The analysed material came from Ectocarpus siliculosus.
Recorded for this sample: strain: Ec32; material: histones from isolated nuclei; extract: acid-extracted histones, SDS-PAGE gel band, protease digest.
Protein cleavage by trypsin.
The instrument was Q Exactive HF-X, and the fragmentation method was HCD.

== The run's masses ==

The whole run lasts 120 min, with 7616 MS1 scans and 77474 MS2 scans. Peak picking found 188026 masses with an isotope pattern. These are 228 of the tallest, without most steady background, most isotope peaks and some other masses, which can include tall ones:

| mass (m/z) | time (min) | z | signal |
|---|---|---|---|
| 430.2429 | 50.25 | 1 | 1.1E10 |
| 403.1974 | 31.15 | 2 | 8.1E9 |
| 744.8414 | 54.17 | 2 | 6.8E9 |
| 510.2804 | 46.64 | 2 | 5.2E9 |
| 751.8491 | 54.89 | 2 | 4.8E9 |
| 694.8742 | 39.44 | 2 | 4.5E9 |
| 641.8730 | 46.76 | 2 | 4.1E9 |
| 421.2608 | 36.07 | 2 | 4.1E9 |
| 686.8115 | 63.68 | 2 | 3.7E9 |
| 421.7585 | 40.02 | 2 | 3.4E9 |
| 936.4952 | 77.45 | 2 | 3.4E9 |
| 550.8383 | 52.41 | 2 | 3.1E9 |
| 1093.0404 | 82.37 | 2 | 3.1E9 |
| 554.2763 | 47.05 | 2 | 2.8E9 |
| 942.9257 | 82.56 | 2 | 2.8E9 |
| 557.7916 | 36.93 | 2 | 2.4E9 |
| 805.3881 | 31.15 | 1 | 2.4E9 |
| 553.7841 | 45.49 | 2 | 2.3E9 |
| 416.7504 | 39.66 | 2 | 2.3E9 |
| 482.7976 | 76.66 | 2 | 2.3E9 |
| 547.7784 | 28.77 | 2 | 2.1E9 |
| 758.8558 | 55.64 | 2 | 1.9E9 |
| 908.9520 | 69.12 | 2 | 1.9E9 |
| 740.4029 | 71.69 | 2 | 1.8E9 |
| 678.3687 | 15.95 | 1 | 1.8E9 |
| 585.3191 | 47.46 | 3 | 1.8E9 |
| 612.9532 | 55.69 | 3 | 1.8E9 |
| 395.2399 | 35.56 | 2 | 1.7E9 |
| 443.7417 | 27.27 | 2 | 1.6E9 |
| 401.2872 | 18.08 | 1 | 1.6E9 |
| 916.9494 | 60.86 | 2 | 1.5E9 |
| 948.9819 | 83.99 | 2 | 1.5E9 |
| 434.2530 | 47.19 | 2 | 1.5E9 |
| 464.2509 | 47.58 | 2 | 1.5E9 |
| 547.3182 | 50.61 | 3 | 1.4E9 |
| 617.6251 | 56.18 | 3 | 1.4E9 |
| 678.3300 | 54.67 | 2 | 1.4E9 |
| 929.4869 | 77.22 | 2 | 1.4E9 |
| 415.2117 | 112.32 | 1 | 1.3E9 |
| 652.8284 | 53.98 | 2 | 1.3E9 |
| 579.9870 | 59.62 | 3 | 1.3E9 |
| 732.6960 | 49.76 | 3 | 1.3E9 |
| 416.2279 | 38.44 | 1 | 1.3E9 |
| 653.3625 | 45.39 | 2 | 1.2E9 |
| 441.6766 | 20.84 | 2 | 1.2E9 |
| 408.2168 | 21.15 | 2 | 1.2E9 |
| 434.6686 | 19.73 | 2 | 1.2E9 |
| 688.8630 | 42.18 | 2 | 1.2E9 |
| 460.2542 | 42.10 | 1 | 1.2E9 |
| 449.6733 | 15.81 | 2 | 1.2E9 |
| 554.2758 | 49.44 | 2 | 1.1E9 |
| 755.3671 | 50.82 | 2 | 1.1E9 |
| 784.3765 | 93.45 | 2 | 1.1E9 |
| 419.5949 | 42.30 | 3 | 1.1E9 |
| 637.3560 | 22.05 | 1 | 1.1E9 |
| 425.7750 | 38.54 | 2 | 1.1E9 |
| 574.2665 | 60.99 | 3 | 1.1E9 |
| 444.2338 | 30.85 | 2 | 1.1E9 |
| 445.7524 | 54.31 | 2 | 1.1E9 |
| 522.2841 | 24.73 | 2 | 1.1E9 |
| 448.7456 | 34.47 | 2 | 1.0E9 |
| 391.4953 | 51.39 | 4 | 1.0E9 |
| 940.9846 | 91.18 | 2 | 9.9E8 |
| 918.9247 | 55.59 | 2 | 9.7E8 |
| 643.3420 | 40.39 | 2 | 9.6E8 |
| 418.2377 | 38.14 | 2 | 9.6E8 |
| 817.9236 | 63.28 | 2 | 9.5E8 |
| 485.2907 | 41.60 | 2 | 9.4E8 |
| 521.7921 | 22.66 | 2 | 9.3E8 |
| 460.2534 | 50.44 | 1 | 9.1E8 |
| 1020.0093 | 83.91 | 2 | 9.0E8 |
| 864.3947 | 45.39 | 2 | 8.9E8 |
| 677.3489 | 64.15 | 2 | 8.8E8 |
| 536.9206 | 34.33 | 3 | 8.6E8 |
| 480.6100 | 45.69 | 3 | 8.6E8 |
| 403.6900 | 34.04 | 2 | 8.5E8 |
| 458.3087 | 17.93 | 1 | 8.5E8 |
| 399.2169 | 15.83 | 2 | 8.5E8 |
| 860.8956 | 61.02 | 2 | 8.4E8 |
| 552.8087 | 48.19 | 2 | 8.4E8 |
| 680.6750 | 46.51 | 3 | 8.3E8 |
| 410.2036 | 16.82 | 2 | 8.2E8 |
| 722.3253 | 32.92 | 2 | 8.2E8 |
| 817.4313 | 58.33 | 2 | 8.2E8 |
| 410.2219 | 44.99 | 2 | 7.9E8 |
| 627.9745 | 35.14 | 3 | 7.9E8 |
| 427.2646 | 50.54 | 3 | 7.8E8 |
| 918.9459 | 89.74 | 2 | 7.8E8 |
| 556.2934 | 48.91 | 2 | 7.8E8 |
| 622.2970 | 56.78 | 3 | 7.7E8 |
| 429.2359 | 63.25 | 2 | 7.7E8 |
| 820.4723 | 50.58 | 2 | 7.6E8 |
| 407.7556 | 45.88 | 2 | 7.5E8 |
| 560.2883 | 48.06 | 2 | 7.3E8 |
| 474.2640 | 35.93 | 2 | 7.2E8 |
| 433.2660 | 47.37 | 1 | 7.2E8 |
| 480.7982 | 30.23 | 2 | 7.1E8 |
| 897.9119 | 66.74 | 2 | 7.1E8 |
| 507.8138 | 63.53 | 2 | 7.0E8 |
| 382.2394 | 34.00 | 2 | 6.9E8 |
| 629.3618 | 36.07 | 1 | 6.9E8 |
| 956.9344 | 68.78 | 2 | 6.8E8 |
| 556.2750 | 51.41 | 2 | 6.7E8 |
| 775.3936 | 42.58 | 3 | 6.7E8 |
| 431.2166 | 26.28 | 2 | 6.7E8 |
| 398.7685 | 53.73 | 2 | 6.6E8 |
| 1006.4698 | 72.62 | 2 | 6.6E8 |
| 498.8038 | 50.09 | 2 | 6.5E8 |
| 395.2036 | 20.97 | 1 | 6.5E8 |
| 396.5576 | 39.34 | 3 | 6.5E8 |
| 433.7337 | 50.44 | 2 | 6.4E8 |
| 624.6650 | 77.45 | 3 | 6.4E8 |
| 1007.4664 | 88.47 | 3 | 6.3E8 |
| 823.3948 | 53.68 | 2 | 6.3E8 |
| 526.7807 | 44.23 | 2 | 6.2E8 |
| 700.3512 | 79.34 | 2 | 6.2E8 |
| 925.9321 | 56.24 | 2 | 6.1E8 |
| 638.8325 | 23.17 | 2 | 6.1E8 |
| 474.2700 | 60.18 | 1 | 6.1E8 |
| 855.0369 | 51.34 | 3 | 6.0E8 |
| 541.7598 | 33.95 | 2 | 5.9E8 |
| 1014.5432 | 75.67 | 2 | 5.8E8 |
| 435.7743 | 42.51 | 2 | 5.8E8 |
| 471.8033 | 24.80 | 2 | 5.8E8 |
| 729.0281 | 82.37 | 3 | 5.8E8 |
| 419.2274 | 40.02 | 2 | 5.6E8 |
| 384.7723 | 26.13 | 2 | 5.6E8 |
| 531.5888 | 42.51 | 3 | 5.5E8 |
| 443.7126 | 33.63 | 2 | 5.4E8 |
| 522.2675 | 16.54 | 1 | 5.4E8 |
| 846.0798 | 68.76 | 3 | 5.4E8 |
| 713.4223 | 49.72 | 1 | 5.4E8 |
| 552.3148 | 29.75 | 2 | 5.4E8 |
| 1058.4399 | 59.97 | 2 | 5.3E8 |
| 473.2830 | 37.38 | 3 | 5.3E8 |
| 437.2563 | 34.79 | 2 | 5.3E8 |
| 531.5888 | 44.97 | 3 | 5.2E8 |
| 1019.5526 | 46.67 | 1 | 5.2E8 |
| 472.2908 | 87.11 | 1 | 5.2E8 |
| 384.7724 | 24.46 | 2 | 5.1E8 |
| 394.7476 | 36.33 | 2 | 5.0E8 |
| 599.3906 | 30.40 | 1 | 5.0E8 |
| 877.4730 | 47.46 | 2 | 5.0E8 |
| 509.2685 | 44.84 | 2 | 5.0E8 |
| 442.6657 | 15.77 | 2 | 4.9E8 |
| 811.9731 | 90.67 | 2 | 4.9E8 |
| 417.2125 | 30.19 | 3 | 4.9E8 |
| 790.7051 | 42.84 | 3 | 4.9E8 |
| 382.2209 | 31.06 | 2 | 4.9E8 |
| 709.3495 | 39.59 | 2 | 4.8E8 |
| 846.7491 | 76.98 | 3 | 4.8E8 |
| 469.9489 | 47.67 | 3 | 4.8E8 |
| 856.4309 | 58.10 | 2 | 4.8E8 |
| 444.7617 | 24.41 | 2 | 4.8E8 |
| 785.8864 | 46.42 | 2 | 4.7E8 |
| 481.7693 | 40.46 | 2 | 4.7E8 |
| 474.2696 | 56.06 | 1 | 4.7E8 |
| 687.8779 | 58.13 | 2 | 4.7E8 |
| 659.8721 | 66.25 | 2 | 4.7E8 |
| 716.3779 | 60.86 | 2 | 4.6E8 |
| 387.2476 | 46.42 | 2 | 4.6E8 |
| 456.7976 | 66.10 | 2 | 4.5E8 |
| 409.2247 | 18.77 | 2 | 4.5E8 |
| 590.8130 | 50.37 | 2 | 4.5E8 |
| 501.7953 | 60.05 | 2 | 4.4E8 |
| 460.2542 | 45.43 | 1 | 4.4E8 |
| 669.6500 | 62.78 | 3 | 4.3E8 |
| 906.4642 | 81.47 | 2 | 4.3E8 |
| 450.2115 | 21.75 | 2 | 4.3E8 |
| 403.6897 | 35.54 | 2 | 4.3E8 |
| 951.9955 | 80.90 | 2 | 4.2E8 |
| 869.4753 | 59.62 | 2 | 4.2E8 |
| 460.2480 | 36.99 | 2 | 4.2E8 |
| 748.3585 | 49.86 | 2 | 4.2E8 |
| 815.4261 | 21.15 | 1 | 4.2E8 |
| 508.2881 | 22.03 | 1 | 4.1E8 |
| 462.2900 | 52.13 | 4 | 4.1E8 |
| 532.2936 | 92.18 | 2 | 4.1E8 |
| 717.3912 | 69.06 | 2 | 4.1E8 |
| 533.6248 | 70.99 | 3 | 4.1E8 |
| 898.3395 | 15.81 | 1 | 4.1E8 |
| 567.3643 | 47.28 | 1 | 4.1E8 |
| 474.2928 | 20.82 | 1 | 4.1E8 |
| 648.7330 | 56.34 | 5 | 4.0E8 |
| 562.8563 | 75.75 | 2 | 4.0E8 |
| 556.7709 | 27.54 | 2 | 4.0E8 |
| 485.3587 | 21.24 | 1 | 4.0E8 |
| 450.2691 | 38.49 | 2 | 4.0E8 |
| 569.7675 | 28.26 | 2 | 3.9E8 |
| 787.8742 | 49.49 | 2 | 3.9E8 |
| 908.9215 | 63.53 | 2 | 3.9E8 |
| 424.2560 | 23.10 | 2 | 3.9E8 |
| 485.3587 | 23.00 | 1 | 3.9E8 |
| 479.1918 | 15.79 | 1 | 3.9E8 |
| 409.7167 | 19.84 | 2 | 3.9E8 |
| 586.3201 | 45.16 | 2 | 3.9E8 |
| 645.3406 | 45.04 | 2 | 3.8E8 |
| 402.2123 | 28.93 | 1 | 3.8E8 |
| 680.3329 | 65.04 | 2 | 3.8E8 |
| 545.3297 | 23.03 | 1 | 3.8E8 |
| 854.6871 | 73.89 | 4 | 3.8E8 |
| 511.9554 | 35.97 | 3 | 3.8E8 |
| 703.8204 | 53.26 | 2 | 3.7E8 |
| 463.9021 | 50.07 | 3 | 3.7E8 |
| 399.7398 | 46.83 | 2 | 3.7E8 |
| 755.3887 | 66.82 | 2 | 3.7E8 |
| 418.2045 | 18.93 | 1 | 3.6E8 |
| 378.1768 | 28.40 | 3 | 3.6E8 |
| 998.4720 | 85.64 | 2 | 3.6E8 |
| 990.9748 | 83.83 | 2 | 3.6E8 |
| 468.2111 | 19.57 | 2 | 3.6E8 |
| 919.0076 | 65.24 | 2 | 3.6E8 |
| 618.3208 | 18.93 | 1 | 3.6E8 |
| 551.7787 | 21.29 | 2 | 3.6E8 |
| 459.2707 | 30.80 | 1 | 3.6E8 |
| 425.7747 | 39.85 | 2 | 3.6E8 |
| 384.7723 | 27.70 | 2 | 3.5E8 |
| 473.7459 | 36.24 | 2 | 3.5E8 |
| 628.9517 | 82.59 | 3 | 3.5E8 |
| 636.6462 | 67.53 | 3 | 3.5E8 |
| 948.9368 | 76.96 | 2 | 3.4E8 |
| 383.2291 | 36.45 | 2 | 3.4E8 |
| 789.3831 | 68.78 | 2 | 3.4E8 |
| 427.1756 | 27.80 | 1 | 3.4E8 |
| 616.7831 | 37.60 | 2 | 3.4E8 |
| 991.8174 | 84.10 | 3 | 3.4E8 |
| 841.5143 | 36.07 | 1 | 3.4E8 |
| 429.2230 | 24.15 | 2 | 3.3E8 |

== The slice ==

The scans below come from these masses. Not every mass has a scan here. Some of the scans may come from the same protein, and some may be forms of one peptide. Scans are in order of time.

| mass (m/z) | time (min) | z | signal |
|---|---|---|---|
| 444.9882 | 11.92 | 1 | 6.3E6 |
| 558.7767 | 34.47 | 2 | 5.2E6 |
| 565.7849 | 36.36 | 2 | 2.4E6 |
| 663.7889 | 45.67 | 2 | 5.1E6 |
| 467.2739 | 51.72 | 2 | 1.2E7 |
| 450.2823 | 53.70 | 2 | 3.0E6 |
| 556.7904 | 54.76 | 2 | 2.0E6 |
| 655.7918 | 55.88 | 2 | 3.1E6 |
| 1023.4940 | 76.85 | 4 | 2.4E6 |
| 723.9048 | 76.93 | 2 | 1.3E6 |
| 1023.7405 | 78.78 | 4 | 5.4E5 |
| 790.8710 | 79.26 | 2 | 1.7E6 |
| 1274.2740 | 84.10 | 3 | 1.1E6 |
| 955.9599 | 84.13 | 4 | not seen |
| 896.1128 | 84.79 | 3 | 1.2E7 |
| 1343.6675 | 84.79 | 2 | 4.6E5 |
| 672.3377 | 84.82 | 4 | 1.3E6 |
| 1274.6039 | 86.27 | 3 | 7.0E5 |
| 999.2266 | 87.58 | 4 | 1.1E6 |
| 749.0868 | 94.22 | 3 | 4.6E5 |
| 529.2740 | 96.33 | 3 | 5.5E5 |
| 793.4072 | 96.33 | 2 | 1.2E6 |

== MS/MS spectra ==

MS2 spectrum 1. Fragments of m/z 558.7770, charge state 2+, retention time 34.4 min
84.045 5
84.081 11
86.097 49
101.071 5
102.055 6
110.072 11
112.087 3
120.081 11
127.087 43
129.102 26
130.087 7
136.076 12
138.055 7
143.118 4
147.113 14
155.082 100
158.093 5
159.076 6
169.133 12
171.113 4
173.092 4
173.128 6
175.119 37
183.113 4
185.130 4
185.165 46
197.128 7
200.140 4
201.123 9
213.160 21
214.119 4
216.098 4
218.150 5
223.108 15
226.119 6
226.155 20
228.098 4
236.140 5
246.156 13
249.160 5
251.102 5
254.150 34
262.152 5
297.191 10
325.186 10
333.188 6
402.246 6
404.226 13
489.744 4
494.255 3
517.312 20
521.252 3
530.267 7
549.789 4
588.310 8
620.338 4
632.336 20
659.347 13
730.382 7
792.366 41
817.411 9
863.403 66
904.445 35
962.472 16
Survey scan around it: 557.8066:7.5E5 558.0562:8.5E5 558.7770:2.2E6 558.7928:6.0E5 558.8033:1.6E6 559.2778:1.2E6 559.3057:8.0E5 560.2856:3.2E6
Ranked matches:
1) GPVAC(cam)DIAASR - 99%
From: Cathepsin Z-like proteinase (Esi_0105_0066, D7FH69)
Fragment assignments:
- y1, 175.119
- y2, 262.152
- y3, 333.188
- y4, 404.226
- y5, 517.312
- y6, 632.336
- y7, 792.366
- y8, 863.403
- y9, 962.472
- y10++, 530.267
- b2, 155.082
- b3, 254.150
- b4, 325.186
- y1-NH3, 158.093
- b3-H2O, 236.140
- a2, 127.087
- a3, 226.155
- a4, 297.191
- VA-CO internal, 143.118
- AS internal, 159.076
- PV-CO internal, 169.133
- VA internal, 171.113
- IA internal, 185.130
- PV internal, 197.128
- immonium L/I, 86.097
- immonium R-NH3, 112.087
Probably co-isolated: VLSSAAADNIR [z=2] - b2 213.160, y3 402.246, y5 588.310, y6 659.347, y7 730.382, y8 817.411, y9 904.445

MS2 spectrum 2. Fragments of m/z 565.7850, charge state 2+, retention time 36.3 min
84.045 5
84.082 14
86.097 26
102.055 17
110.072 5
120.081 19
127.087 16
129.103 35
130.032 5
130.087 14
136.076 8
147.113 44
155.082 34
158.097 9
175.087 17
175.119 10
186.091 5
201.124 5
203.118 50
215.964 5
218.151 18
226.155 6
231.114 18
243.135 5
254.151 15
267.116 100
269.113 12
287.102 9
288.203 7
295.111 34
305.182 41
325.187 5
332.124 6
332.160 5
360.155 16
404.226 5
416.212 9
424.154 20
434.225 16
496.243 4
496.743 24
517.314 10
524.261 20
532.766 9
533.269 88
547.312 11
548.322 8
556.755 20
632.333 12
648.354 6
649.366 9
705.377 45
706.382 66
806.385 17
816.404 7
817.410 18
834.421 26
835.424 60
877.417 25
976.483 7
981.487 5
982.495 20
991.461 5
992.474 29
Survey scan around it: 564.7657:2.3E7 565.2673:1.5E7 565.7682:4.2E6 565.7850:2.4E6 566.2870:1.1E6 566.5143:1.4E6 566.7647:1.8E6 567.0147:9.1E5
Against scan 1, this peptide measures about 14.02 Da heavier. The peaks in common include that scan's b2, b3, b4, y1, y4, y5 and y6. Shifted by that mass: that scan's y7 to 806.385, y8 to 877.417, y9 to 976.483.
Ranked matches:
1) GPVAC(pam)DIAASR - 75%
From: Cathepsin Z-like proteinase (Esi_0105_0066, D7FH69), if the peptide is right
Fragment assignments:
- y1, 175.119
- y4, 404.226
- y5, 517.314
- y6, 632.333
- y7, 806.385
- y8, 877.417
- y9, 976.483
- b2, 155.082
- b3, 254.151
- b4, 325.187
- a2, 127.087
- a3, 226.155
- immonium L/I, 86.097

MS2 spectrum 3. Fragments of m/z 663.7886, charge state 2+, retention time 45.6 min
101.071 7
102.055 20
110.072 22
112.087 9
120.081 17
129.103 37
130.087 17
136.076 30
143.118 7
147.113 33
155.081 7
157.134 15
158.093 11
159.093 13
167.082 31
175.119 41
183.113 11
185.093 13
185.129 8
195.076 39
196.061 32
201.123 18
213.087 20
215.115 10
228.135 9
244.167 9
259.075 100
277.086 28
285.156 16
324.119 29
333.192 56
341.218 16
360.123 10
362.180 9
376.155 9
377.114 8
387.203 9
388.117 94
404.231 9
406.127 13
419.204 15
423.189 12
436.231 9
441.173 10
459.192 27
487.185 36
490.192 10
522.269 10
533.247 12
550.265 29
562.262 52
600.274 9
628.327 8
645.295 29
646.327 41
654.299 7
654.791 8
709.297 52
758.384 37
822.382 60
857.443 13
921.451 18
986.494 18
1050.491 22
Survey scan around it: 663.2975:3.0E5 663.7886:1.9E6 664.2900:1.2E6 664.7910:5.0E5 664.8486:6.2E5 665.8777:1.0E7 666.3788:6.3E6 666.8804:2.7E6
Ranked matches:
1) EM(ox)EVIM(ox)GGDWK - 99%
From: Uncharacterized protein (Esi_0146_0058, D7FKN3)
Fragment assignments:
- y1, 147.113
- y2, 333.192
- y5, 562.262
- y6, 709.297
- y7, 822.382
- y8, 921.451
- y9, 1050.491
- b2, 277.086
- b3, 406.127
- y1-H2O, 129.103
- y1-NH3, 130.087
- y6-CH4SO, 645.295
- y7-CH4SO, 758.384
- y9-CH4SO, 986.494
- b2-CH4SO, 213.087
- b2-H2O, 259.075
- b3-H2O, 388.117
- b4-H2O, 487.185
- b5-H2O, 600.274
- a1, 102.055
- M(ox)EV internal, 376.155
- M(ox)GGD internal, 377.114
- immonium W, 159.093

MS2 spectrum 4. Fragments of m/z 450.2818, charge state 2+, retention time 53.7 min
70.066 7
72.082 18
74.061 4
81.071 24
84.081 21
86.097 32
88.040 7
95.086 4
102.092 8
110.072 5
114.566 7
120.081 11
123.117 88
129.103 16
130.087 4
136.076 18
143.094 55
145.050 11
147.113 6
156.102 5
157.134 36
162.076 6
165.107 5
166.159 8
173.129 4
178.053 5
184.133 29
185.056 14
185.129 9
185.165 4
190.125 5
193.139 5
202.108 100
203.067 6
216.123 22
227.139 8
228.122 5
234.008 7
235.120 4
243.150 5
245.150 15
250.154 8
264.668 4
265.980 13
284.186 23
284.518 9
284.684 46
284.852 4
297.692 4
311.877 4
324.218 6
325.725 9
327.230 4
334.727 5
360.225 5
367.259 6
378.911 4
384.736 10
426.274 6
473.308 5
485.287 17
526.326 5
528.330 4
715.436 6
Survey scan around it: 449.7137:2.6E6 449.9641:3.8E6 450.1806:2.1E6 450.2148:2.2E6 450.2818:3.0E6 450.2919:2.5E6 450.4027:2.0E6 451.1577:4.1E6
Ranked matches:
1) AIEILGGVK - 90%
From: fumarate hydratase (FUMH, D8LDX4)
Fragment assignments:
- y1, 147.113
- y4, 360.225
- y5, 473.308
- y7, 715.436
- b2, 185.129
- y1-H2O, 129.103
- y1-NH3, 130.087
- a2, 157.134
- immonium V, 72.082
- immonium K-NH3, 84.081
- immonium L/I, 86.097

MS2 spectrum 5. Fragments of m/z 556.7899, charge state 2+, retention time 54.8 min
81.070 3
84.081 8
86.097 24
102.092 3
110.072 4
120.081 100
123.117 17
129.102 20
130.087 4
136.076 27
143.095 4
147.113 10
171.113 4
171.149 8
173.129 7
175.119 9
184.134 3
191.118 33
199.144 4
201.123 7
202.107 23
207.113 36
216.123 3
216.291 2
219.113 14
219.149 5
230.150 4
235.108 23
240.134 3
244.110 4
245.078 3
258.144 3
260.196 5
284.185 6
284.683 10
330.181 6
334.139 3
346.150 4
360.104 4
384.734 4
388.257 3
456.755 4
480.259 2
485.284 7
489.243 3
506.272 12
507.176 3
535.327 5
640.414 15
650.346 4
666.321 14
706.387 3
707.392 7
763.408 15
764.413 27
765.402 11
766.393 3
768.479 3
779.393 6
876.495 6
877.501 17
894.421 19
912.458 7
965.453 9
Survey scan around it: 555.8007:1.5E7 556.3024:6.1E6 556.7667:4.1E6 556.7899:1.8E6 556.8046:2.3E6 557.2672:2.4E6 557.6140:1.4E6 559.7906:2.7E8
Ranked matches:
1) VTFVGEGFTR - 99%
From: Ribosome biogenesis protein NSA2 homolog (Esi_0212_0009, D7FR97)
Fragment assignments:
- y1, 175.119
- y4, 480.259
- y6, 666.321
- y8, 912.458
- b2, 201.123
- b3-H2O, 330.181
- a2, 173.129
- EGF internal, 334.139
- immonium F, 120.081
Probably co-isolated: AYLGSLPAYR [z=2] - b2 235.108, y4 506.272, y6 706.387, y7 763.408, y8 876.495

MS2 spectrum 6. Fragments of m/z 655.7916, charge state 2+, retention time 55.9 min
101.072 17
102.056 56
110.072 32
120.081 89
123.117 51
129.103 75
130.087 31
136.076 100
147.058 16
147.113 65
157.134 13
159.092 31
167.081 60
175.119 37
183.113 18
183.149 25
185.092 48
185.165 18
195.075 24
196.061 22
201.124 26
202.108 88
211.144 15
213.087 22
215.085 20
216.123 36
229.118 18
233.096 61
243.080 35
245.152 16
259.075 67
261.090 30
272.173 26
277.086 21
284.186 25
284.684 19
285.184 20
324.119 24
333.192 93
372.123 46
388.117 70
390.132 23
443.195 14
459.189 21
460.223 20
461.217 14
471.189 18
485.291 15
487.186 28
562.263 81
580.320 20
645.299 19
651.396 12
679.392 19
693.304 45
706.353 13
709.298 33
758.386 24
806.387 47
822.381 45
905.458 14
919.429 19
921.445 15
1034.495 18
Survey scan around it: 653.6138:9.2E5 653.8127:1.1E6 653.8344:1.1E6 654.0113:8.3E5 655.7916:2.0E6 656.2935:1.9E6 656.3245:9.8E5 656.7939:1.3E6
Relative to scan 3, the neutral mass is about 15.99 Da lighter. Recurring here: scan 3's b2, y1, y2 and y5. Moved by the same mass: scan 3's y6 to 693.304, y7 to 806.387, y8 to 905.458, y9 to 1034.495.
Ranked matches:
1) EM(ox)EVIMGGDWK - 80%
2) EMEVIM(ox)GGDWK - 15%
The site of the modification is ambiguous.
From: Uncharacterized protein (Esi_0146_0058, D7FKN3)
Fragment assignments for the leading candidate:
- y1, 147.113
- y2, 333.192
- y5, 562.263
- y6, 693.304
- y7, 806.387
- y8, 905.458
- y9, 1034.495
- b2, 277.086
- y1-H2O, 129.103
- y1-NH3, 130.087
- b2-CH4SO, 213.087
- b2-H2O, 259.075
- b3-H2O, 388.117
- b4-H2O, 487.186
- a1, 102.056
- immonium W, 159.092

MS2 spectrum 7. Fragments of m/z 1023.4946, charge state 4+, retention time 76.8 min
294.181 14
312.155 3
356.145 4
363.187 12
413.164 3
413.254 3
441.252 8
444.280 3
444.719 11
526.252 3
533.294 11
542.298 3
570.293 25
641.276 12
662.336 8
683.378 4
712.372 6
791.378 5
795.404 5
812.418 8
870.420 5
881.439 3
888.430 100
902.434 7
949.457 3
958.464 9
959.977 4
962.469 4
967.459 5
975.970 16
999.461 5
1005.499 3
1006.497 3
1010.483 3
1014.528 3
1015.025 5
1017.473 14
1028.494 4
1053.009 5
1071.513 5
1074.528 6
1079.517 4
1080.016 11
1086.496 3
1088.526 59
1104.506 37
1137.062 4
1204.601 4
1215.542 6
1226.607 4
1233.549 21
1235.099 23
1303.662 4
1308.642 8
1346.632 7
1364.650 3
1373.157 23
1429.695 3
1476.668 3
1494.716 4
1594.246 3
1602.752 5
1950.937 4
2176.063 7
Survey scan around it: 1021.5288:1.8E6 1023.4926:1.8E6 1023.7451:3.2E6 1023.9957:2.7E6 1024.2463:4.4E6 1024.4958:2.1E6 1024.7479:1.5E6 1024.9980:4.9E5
Ranked matches:
1) NRKPTDYSIEVNTNGNFPGAPPVFELESEPEEGIDTK - 99%
From: Uncharacterized protein (Esi_0146_0058, D7FKN3)
Fragment assignments:
- y3, 363.187
- y5, 533.294
- y6, 662.336
- y7, 791.378
- y8, 888.430
- y8++, 444.719
- y9, 1017.473
- y10, 1104.506
- y11, 1233.549
- y12, 1346.632
- y17++, 958.464
- b6, 712.372
- b8, 962.469
- b10, 1204.601
- b11, 1303.662
- b16++, 902.434
- b17, 1950.937
- b17++, 975.970
- b19++, 1053.009
- b20++, 1088.526
- b24++, 1308.642
- b25++, 1373.157
- y8-H2O, 870.420
- y9-H2O, 999.461
- y10-H2O, 1086.496
- y11-H2O, 1215.542
- y17-H2O++, 949.457
- b17-NH3++, 967.459
- b20-H2O++, 1079.517
- b20-NH3++, 1080.016
- b23-NH3++, 1226.607
- b25-NH3++, 1364.650
- PPV internal, 294.181
- EPE internal, 356.145
- PEEG internal, 413.164
- PPVF internal, 441.252
- PEEGI internal, 526.252
- PPVFE internal, 570.293
- PEEGID internal, 641.276
- PPVFEL internal, 683.378

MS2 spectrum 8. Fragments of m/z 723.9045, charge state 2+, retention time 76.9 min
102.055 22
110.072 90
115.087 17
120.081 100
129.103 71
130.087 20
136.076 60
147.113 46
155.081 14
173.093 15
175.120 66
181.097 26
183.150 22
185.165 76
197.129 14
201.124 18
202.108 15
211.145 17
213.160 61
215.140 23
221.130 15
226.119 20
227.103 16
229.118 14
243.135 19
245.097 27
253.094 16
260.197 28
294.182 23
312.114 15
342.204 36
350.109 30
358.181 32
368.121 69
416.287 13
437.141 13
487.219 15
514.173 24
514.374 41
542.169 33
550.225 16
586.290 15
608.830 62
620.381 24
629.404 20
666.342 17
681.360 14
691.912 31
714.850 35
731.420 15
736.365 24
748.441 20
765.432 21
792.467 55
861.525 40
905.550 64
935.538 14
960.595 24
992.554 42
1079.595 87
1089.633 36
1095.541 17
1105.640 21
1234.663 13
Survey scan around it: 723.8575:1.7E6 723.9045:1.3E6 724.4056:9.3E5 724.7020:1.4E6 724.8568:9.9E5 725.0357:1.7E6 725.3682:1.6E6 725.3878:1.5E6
Ranked matches:
1) M(ox)PIEVIQGFGVLK - 99%
From: fumarate hydratase (FUMH, D8LDX4)
Fragment assignments:
- y1, 147.113
- y2, 260.197
- y4, 416.287
- y6, 620.381
- y7, 748.441
- y8, 861.525
- y9, 960.595
- y10, 1089.633
- b2, 245.097
- b3, 358.181
- b4, 487.219
- b5, 586.290
- y1-H2O, 129.103
- y1-NH3, 130.087
- y7-NH3, 731.420
- b2-CH4SO, 181.097
- b3-CH4SO, 294.182
- b6-H2O, 681.360
- precursor-CH4SO++, 691.912
- IEV internal, 342.204
- immonium E, 102.055
- immonium F, 120.081

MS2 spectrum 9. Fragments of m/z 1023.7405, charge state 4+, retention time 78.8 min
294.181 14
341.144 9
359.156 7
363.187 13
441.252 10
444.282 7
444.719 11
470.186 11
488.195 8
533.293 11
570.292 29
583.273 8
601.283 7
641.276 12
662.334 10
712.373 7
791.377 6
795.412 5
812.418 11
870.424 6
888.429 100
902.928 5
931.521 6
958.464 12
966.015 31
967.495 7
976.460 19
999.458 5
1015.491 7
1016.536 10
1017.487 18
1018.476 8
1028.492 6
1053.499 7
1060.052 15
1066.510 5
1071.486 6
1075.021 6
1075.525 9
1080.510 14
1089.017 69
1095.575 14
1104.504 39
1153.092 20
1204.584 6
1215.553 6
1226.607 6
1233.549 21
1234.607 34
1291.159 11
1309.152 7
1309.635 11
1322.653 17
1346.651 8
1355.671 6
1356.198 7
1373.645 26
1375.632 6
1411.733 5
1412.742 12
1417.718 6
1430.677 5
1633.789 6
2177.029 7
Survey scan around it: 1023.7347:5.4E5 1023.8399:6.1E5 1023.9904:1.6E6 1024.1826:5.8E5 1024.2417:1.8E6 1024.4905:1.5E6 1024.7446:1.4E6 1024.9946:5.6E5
Against scan 7, the neutral mass is about 0.98 Da heavier. Shared peaks include scan 7's y5, y6, y7, y8, y8++, y10, y11 and y17++. Moved by the same mass, divided by the ion's charge: scan 7's b16++ to 902.928, b17++ to 976.460, b19++ to 1053.499, b20++ to 1089.017.
Ranked matches:
1) NRKPTDYSIEVNTN(deam)GNFPGAPPVFELESEPEEGIDTK - 85%
2) NRKPTDYSIEVN(deam)TNGNFPGAPPVFELESEPEEGIDTK - 5%
The site of the modification is ambiguous.
From: Uncharacterized protein (Esi_0146_0058, D7FKN3)
Fragment assignments for the leading candidate:
- y3, 363.187
- y5, 533.293
- y6, 662.334
- y7, 791.377
- y8, 888.429
- y8++, 444.719
- y10, 1104.504
- y11, 1233.549
- y17++, 958.464
- b6, 712.373
- b10, 1204.584
- b12, 1417.718
- b14, 1633.789
- b16++, 902.928
- b17++, 976.460
- b19++, 1053.499
- b20, 2177.029
- b20++, 1089.017
- y8-H2O, 870.424
- y9-H2O, 999.458
- b20-NH3++, 1080.510
- b23-H2O++, 1226.607
- PPV internal, 294.181
- PPVF internal, 441.252
- PPVFE internal, 570.292
- PEEGID internal, 641.276

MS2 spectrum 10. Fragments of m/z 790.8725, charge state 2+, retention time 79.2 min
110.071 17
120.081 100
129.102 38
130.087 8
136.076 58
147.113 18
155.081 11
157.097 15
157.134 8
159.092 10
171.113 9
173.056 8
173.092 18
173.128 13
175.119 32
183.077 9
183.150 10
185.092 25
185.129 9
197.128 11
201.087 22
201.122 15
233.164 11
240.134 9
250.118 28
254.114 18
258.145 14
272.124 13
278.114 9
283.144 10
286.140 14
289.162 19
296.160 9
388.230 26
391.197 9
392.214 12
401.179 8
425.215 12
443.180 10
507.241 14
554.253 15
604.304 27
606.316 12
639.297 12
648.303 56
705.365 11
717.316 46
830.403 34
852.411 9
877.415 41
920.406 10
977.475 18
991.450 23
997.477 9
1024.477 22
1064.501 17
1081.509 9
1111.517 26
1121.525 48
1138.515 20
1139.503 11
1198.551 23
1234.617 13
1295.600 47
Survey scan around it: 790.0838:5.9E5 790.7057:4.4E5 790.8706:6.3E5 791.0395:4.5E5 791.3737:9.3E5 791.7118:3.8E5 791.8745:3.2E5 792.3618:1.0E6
Ranked matches:
1) DGLPSSFSWTDVGGR - 99%
From: Cathepsin Z-like proteinase (Esi_0105_0066, D7FH69)
Fragment assignments:
- y1, 175.119
- y3, 289.162
- y4, 388.230
- y6, 604.304
- y8, 877.415
- y9, 1024.477
- y10, 1111.517
- y11, 1198.551
- y12, 1295.600
- y12++, 648.303
- b2, 173.056
- b3, 286.140
- y12-H2O++, 639.297
- a3, 258.145
- PSS-H2O internal, 254.114
- PSS internal, 272.124
- immonium F, 120.081
- immonium W, 159.092

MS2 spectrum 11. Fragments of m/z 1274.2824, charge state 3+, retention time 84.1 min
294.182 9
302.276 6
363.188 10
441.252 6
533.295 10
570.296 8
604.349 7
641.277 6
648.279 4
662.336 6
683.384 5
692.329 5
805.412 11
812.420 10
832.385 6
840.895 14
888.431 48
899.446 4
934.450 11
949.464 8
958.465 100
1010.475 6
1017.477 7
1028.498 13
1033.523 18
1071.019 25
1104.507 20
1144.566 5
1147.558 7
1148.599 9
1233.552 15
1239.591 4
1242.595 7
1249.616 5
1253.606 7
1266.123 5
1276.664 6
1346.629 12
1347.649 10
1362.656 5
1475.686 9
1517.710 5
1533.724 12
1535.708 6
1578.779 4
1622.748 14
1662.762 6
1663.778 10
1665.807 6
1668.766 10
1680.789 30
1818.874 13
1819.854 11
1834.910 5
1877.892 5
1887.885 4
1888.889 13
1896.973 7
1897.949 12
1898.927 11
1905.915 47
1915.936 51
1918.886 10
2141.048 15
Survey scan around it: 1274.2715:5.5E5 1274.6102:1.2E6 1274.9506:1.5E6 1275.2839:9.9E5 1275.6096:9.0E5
Against scan 7, the neutral mass is about 270.12 Da lighter. The peaks in common include scan 7's y5, y6, y8, y9, y10, y11, y12 and y17++. Shifted by that mass, divided by the ion's charge: scan 7's b8 to 692.329 (b6 here), b11 to 1033.523 (b9 here), b17 to 1680.789 (b15 here), b17++ to 840.895 (b15++ here).
Ranked matches:
1) KPTDYSIEVNTNGNFPGAPPVFELESEPEEGIDTK - 90%
From: Uncharacterized protein (Esi_0146_0058, D7FKN3)
Fragment assignments:
- y3, 363.188
- y5, 533.295
- y6, 662.336
- y8, 888.431
- y9, 1017.477
- y10, 1104.507
- y11, 1233.552
- y12, 1346.629
- y13, 1475.686
- y14, 1622.748
- y16, 1818.874
- y17, 1915.936
- y17++, 958.465
- y20, 2141.048
- y20++, 1071.019
- y21++, 1144.566
- b6, 692.329
- b7, 805.412
- b8, 934.450
- b9, 1033.523
- b10, 1147.558
- b12, 1362.656
- b14, 1533.724
- b15, 1680.789
- b15++, 840.895
- b18, 1905.915
- y17-H2O++, 949.464
- b15-H2O, 1662.762
- b15-NH3, 1663.778
- b15-NH3++, 832.385
- b18-H2O, 1887.885
- b18-NH3, 1888.889
- PPV internal, 294.182
- PPVF internal, 441.252
- PPVFE internal, 570.296
- PEEGID internal, 641.277

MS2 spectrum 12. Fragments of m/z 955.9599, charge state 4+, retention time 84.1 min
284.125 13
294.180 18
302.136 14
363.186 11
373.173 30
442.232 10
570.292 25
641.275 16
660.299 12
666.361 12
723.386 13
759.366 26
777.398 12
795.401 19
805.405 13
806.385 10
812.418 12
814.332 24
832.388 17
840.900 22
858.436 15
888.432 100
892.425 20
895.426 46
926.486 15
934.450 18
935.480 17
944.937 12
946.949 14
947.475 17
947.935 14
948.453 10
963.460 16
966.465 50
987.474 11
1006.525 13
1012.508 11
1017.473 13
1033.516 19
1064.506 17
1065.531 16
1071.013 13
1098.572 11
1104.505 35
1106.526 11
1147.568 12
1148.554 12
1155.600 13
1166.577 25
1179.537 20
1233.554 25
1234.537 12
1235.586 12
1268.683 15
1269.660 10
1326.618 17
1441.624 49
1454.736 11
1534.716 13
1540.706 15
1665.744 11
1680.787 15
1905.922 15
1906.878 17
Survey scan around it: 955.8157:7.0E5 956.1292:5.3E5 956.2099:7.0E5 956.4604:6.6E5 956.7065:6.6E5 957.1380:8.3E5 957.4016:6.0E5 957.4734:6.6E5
Same neutral mass as scan 11, at another charge and at about the same time. The peaks in common include scan 11's b15++, b18, y3, y8, y9, y10, y11 and y20++.
Ranked matches:
1) KPTDYSIEVNTNGNFPGAPPVFELESEPEEGIDTK - 90%
From: Uncharacterized protein (Esi_0146_0058, D7FKN3)
Fragment assignments:
- y3, 363.186
- y8, 888.432
- y9, 1017.473
- y10, 1104.505
- y11, 1233.554
- y20++, 1071.013
- b4, 442.232
- b7, 805.405
- b8, 934.450
- b9, 1033.516
- b10, 1147.568
- b15, 1680.787
- b15++, 840.900
- b18, 1905.922
- b15-NH3++, 832.388
- b18-NH3++, 944.937
- PPV internal, 294.180
- PPVFE internal, 570.292
- PEEGID internal, 641.275

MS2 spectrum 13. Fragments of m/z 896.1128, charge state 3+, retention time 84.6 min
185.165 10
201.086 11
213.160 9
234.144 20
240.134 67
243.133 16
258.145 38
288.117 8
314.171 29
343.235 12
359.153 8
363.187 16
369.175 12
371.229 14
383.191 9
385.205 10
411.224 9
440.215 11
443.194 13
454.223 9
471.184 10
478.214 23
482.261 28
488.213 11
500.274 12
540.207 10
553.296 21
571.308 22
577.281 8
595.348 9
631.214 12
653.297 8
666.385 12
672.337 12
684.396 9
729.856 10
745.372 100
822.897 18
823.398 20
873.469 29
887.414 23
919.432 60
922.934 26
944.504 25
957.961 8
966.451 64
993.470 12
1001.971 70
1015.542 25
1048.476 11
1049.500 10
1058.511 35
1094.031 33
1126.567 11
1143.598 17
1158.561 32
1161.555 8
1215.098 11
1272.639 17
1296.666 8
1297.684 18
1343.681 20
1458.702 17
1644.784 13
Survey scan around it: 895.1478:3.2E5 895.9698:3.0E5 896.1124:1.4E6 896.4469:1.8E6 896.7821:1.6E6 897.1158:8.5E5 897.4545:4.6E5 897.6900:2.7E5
Ranked matches:
1) ASVIEALASAEWDAEQAAKPAVDESK - 99%
From: Uncharacterized protein (Esi_0146_0058, D7FKN3)
Fragment assignments:
- y2, 234.144
- y3, 363.187
- y4, 478.214
- y5, 577.281
- y7, 745.372
- y8, 873.469
- y9, 944.504
- y10, 1015.542
- y11, 1143.598
- y12, 1272.639
- y13, 1343.681
- y13++, 672.337
- y14, 1458.702
- y14++, 729.856
- y15, 1644.784
- y15++, 822.897
- y16++, 887.414
- y17++, 922.934
- y18++, 966.451
- y19++, 1001.971
- y20++, 1058.511
- y21++, 1094.031
- y22++, 1158.561
- y23++, 1215.098
- b3, 258.145
- b4, 371.229
- b5, 500.274
- b6, 571.308
- b7, 684.396
- y11-NH3, 1126.567
- y20-H2O++, 1049.500
- b3-H2O, 240.134
- b5-H2O, 482.261
- b6-H2O, 553.296
- b7-H2O, 666.385
- a4, 343.235
- VI-CO internal, 185.165
- EA internal, 201.086
- VI internal, 213.160
- IE internal, 243.133
- SAE internal, 288.117
- IEA internal, 314.171
- ASAE internal, 359.153
- PAVD internal, 383.191
- EALA internal, 385.205
- y15++ isotope, 823.398

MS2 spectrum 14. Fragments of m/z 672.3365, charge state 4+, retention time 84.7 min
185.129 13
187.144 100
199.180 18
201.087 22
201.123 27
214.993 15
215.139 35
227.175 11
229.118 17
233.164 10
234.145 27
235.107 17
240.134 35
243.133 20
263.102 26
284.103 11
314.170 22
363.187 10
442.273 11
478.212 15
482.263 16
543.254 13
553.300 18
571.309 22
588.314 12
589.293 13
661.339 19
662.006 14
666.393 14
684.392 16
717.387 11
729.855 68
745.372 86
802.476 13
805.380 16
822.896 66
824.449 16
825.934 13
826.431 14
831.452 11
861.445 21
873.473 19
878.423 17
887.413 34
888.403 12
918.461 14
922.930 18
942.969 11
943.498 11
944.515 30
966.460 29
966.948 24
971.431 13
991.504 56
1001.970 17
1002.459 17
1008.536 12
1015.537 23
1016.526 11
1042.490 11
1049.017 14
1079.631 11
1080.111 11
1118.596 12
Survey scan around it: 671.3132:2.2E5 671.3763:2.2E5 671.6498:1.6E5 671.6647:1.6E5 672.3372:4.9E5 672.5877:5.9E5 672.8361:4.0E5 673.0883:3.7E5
Same neutral mass as scan 13, in a different charge state and at about the same time. Recurring here: scan 13's y9, y10, y14++, y15++, y16++, y17++, y18++ and y19++.
Ranked matches:
1) ASVIEALASAEWDAEQAAKPAVDESK - 99%
From: Uncharacterized protein (Esi_0146_0058, D7FKN3)
Fragment assignments:
- y2, 234.145
- y3, 363.187
- y4, 478.212
- y7, 745.372
- y8, 873.473
- y9, 944.515
- y10, 1015.537
- y14++, 729.855
- y15++, 822.896
- y16++, 887.413
- y17++, 922.930
- y18++, 966.460
- y19++, 1001.970
- b6, 571.309
- b7, 684.392
- y16-H2O++, 878.423
- b3-H2O, 240.134
- b5-H2O, 482.263
- b6-H2O, 553.300
- b7-H2O, 666.393
- b9-H2O, 824.449
- AL internal, 185.129
- EA internal, 201.087
- IE-CO internal, 215.139
- IE internal, 243.133
- IEA internal, 314.170

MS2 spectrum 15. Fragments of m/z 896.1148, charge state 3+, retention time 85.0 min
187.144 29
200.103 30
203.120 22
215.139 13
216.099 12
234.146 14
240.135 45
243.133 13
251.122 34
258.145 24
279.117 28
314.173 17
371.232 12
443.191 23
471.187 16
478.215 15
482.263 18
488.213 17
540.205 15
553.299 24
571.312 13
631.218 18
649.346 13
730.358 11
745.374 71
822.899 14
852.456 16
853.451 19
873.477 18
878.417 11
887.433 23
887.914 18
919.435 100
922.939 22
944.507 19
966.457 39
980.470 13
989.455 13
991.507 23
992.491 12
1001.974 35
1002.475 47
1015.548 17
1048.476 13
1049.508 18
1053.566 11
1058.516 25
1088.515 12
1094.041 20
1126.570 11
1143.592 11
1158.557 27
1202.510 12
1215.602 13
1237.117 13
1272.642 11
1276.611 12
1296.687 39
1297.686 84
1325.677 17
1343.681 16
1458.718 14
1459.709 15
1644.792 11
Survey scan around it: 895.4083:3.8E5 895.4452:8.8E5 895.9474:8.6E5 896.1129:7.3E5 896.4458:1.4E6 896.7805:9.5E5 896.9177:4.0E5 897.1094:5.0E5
The same neutral mass as scan 14, at another charge and at about the same time. Recurring here: scan 14's y7, y8, y9, y10, y15++, y17++, y18++ and y19++.
Ranked matches:
1) ASVIEALASAEWDAEQAAKPAVDESK - 99%
From: Uncharacterized protein (Esi_0146_0058, D7FKN3)
Fragment assignments:
- y2, 234.146
- y4, 478.215
- y7, 745.374
- y8, 873.477
- y9, 944.507
- y10, 1015.548
- y11, 1143.592
- y12, 1272.642
- y13, 1343.681
- y14, 1458.718
- y15, 1644.792
- y15++, 822.899
- y16++, 887.433
- y17++, 922.939
- y18++, 966.457
- y19++, 1001.974
- y20++, 1058.516
- y21++, 1094.041
- y22++, 1158.557
- b3, 258.145
- b4, 371.232
- b6, 571.312
- y11-NH3, 1126.570
- y13-H2O, 1325.677
- y16-H2O++, 878.417
- y20-H2O++, 1049.508
- b3-H2O, 240.135
- b5-H2O, 482.263
- b6-H2O, 553.299
- QA internal, 200.103
- IE-CO internal, 215.139
- IE internal, 243.133
- IEA internal, 314.173
- y19++ isotope, 1002.475
- y14 isotope, 1459.709

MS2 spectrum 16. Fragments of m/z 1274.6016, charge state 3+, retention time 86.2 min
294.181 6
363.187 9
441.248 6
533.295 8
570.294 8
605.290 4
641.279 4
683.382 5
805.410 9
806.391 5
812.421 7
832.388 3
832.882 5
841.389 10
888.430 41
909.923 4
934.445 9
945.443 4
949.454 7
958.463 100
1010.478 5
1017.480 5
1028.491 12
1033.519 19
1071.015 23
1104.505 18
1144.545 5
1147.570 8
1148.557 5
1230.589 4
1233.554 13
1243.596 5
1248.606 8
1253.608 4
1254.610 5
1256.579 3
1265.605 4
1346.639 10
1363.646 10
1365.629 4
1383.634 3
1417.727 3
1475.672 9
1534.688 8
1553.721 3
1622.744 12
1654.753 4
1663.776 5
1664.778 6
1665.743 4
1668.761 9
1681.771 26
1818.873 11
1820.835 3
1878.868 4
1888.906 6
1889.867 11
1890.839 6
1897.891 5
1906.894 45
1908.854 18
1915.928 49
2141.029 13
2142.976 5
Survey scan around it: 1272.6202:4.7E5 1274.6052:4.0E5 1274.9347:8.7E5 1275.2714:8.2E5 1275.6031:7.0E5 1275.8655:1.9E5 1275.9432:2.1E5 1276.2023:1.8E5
Compared with scan 11, this peptide measures about 0.96 Da heavier. Recurring here: scan 11's y13, y14, y16, y17, y17++, y20, y20++ and y21++. Shifted by that mass, divided by the ion's charge: scan 11's b14 to 1534.688, b15 to 1681.771, b15++ to 841.389, b18 to 1906.894.
Ranked matches:
1) KPTDYSIEVNTN(deam)GNFPGAPPVFELESEPEEGIDTK - 98%
From: Uncharacterized protein (Esi_0146_0058, D7FKN3)
Fragment assignments:
- y3, 363.187
- y5, 533.295
- y8, 888.430
- y9, 1017.480
- y10, 1104.505
- y11, 1233.554
- y12, 1346.639
- y13, 1475.672
- y14, 1622.744
- y16, 1818.873
- y16++, 909.923
- y17, 1915.928
- y17++, 958.463
- y20, 2141.029
- y20++, 1071.015
- y21++, 1144.545
- b5, 605.290
- b7, 805.410
- b8, 934.445
- b9, 1033.519
- b10, 1147.570
- b11, 1248.606
- b12, 1363.646
- b14, 1534.688
- b15, 1681.771
- b15++, 841.389
- b18, 1906.894
- y17-H2O, 1897.891
- y17-H2O++, 949.454
- b11-H2O, 1230.589
- b15-H2O, 1663.776
- b15-H2O++, 832.388
- b15-NH3++, 832.882
- b18-H2O, 1888.906
- b18-NH3, 1889.867
- b18-NH3++, 945.443
- b31-H2O++, 1664.778
- PPV internal, 294.181
- PPVF internal, 441.248
- PPVFE internal, 570.294
- PEEGID internal, 641.279

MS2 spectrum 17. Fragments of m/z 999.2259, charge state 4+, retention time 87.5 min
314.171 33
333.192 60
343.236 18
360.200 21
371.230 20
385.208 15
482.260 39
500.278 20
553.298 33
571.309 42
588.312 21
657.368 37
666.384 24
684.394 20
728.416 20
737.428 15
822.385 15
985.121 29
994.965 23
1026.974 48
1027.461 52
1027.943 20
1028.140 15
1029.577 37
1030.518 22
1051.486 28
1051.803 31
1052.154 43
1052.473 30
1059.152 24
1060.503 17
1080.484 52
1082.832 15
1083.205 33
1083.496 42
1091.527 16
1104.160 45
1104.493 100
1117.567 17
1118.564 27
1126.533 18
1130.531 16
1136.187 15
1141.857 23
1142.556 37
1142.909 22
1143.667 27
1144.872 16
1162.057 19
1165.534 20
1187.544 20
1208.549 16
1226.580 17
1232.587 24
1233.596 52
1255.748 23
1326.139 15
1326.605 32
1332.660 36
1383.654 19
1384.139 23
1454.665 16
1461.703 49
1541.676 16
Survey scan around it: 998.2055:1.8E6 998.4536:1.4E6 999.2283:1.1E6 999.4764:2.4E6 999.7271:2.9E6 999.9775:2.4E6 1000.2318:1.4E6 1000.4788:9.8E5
Against scan 15, this peptide measures about 1307.55 Da heavier. The peaks in common include scan 15's b4 and b6. Moved by the same mass: scan 15's y2 to 1541.676 (y13 here).
Ranked matches:
1) ASVIEALASAEWDAEQAAKPAVDESKEM(ox)EVIM(ox)GGDWK - 90%
From: Uncharacterized protein (Esi_0146_0058, D7FKN3)
Fragment assignments:
- y2, 333.192
- y7, 822.385
- y12, 1454.665
- y13, 1541.676
- y18++, 1026.974
- y20++, 1126.533
- y21++, 1162.057
- y24++, 1326.139
- y25++, 1383.654
- y28+++, 1051.486
- y29+++, 1080.484
- y30+++, 1104.160
- y31+++, 1141.857
- y32+++, 1165.534
- y33+++, 1208.549
- b4, 371.230
- b5, 500.278
- b6, 571.309
- b7, 684.394
- b32+++, 1144.872
- b5-H2O, 482.260
- b6-H2O, 553.298
- b7-H2O, 666.384
- b8-H2O, 737.428
- a4, 343.236
- precursor-NH3++++, 994.965
- IEA internal, 314.171
- EALA internal, 385.208
- y30+++ isotope, 1104.493
Probably co-isolated: YDGTVEVDGMDLILDGQR [z=2] - y3 360.200, y5 588.312, y10 1117.567, y11 1232.587

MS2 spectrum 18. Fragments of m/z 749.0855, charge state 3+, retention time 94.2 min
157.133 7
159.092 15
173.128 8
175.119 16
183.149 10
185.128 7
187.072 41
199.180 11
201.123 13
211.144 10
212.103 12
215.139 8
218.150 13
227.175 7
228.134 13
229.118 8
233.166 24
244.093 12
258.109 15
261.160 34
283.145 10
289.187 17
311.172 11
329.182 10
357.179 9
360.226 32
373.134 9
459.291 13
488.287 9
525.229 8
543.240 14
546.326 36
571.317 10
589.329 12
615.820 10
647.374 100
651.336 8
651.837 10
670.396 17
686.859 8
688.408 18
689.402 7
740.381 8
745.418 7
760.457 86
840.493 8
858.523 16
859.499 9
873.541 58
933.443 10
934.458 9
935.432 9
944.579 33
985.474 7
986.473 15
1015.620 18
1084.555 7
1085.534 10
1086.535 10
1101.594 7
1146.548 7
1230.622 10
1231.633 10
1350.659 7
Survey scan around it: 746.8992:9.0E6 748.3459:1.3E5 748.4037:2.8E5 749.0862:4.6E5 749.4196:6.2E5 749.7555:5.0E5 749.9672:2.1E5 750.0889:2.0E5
Ranked matches:
1) FLVQTVGLGEGEAALLTSVAAAK - 99%
From: MSP domain-containing protein (Esi_0054_0089, D7G412)
Fragment assignments:
- y2, 218.150
- y3, 289.187
- y5, 459.291
- y6, 546.326
- y7, 647.374
- y8, 760.457
- y9, 873.541
- y10, 944.579
- y11, 1015.620
- b2, 261.160
- b3, 360.226
- b4, 488.287
- b5, 589.329
- b6, 688.408
- b7, 745.418
- b11, 1101.594
- b12, 1230.622
- y2-NH3, 201.123
- b5-H2O, 571.317
- b6-H2O, 670.396
- b8-H2O, 840.493
- b11-NH3, 1084.555
- a2, 233.166
- AL-CO internal, 157.133
- AL internal, 185.128
- GE internal, 187.072
- LL-CO internal, 199.180
- LT internal, 215.139
- LL internal, 227.175
- VQ internal, 228.134
- GEG internal, 244.093
- GEA internal, 258.109
- VQT-H2O internal, 311.172
- VQT internal, 329.182
- GLGE internal, 357.179
- GEGE internal, 373.134
- b12 isotope, 1231.633

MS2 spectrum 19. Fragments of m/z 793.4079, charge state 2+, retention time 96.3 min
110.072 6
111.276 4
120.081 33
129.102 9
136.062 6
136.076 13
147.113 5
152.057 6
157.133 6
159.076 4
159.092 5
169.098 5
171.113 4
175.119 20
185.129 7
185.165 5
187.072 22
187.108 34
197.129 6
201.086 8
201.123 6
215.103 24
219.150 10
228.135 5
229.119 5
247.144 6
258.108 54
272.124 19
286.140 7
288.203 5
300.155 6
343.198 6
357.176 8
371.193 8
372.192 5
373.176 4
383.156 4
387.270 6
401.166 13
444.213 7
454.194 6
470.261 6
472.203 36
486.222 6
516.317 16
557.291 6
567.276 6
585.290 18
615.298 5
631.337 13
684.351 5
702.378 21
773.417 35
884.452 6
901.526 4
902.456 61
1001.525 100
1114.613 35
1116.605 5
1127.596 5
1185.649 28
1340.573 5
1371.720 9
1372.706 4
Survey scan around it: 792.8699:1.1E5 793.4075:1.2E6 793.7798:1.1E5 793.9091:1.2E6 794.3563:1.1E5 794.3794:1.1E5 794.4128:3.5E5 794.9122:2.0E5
Ranked matches:
1) DVGEAIVEAADEVIR - 99%
From: fumarate hydratase (FUMH, D8LDX4)
Fragment assignments:
- y1, 175.119
- y2, 288.203
- y3, 387.270
- y4, 516.317
- y5, 631.337
- y6, 702.378
- y7, 773.417
- y8, 902.456
- y9, 1001.525
- y10, 1114.613
- y11, 1185.649
- y13, 1371.720
- b2, 215.103
- b3, 272.124
- b4, 401.166
- b5, 472.203
- b6, 585.290
- b7, 684.351
- b4-H2O, 383.156
- b5-H2O, 454.194
- b6-H2O, 567.276
- a2, 187.108
- a6, 557.291
- AI-CO internal, 157.133
- GE-CO internal, 159.076
- AI internal, 185.129
- GE internal, 187.072
- EA internal, 201.086
- VE-CO internal, 201.123
- VE internal, 229.119
- GEA internal, 258.108
- VGE internal, 286.140
- VEA internal, 300.155
- VGEA internal, 357.176
- GEAI internal, 371.193

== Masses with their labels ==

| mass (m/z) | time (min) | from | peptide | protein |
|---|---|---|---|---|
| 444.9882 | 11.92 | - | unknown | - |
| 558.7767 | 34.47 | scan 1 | GPVAC(cam)DIAASR | Cathepsin Z-like proteinase (D7FH69) |
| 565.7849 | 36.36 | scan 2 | GPVAC(pam)DIAASR (uncertain) | Cathepsin Z-like proteinase (D7FH69), if the peptide is right |
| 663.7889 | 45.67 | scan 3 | EM(ox)EVIM(ox)GGDWK | Uncharacterized protein (D7FKN3) |
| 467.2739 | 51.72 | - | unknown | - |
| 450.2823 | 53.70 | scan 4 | AIEILGGVK | FUMH |
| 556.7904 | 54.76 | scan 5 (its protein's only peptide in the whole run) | VTFVGEGFTR | Ribosome biogenesis protein NSA2 homolog (D7FR97) (rests on one peptide) |
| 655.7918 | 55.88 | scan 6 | EM(ox)EVIMGGDWK (site uncertain) | Uncharacterized protein (D7FKN3) |
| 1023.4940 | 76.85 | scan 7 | NRKPTDYSIEVNTNGNFPGAPPVFELESEPEEGIDTK | Uncharacterized protein (D7FKN3) |
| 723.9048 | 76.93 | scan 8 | M(ox)PIEVIQGFGVLK | FUMH |
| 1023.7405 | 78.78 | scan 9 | NRKPTDYSIEVNTN(deam)GNFPGAPPVFELESEPEEGIDTK (site uncertain) | Uncharacterized protein (D7FKN3) |
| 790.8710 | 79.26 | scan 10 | DGLPSSFSWTDVGGR | Cathepsin Z-like proteinase (D7FH69) |
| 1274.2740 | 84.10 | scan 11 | KPTDYSIEVNTNGNFPGAPPVFELESEPEEGIDTK | Uncharacterized protein (D7FKN3) |
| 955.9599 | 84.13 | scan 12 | KPTDYSIEVNTNGNFPGAPPVFELESEPEEGIDTK | Uncharacterized protein (D7FKN3) |
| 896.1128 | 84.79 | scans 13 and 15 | ASVIEALASAEWDAEQAAKPAVDESK | Uncharacterized protein (D7FKN3) |
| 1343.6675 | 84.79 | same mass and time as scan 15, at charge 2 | ASVIEALASAEWDAEQAAKPAVDESK | Uncharacterized protein (D7FKN3) |
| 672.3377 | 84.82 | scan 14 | ASVIEALASAEWDAEQAAKPAVDESK | Uncharacterized protein (D7FKN3) |
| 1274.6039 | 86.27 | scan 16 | KPTDYSIEVNTN(deam)GNFPGAPPVFELESEPEEGIDTK | Uncharacterized protein (D7FKN3) |
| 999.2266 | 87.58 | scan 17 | ASVIEALASAEWDAEQAAKPAVDESKEM(ox)EVIM(ox)GGDWK | Uncharacterized protein (D7FKN3) |
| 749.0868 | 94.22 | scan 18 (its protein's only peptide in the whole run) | FLVQTVGLGEGEAALLTSVAAAK | MSP domain-containing protein (D7G412) (rests on one peptide) |
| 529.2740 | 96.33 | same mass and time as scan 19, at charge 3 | DVGEAIVEAADEVIR | FUMH |
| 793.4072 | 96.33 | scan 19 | DVGEAIVEAADEVIR | FUMH |

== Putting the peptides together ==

- Scans 1 and 10: 2 peptides of Cathepsin Z-like proteinase (Esi_0105_0066, D7FH69). These scans cover residues 62-76 and 215-225 of its 365 residues. Scan 2 may belong here too.
- Scans 3, 6, 7, 9, 11, 12, 13, 14, 15, 16 and 17: 5 peptides of Uncharacterized protein (Esi_0146_0058, D7FKN3). These scans cover residues 74-147 of its 152 residues.
- Scans 4, 8 and 19: 3 peptides of fumarate hydratase (FUMH, D8LDX4). These scans cover residues 57-69, 85-99 and 131-139 of its 482 residues.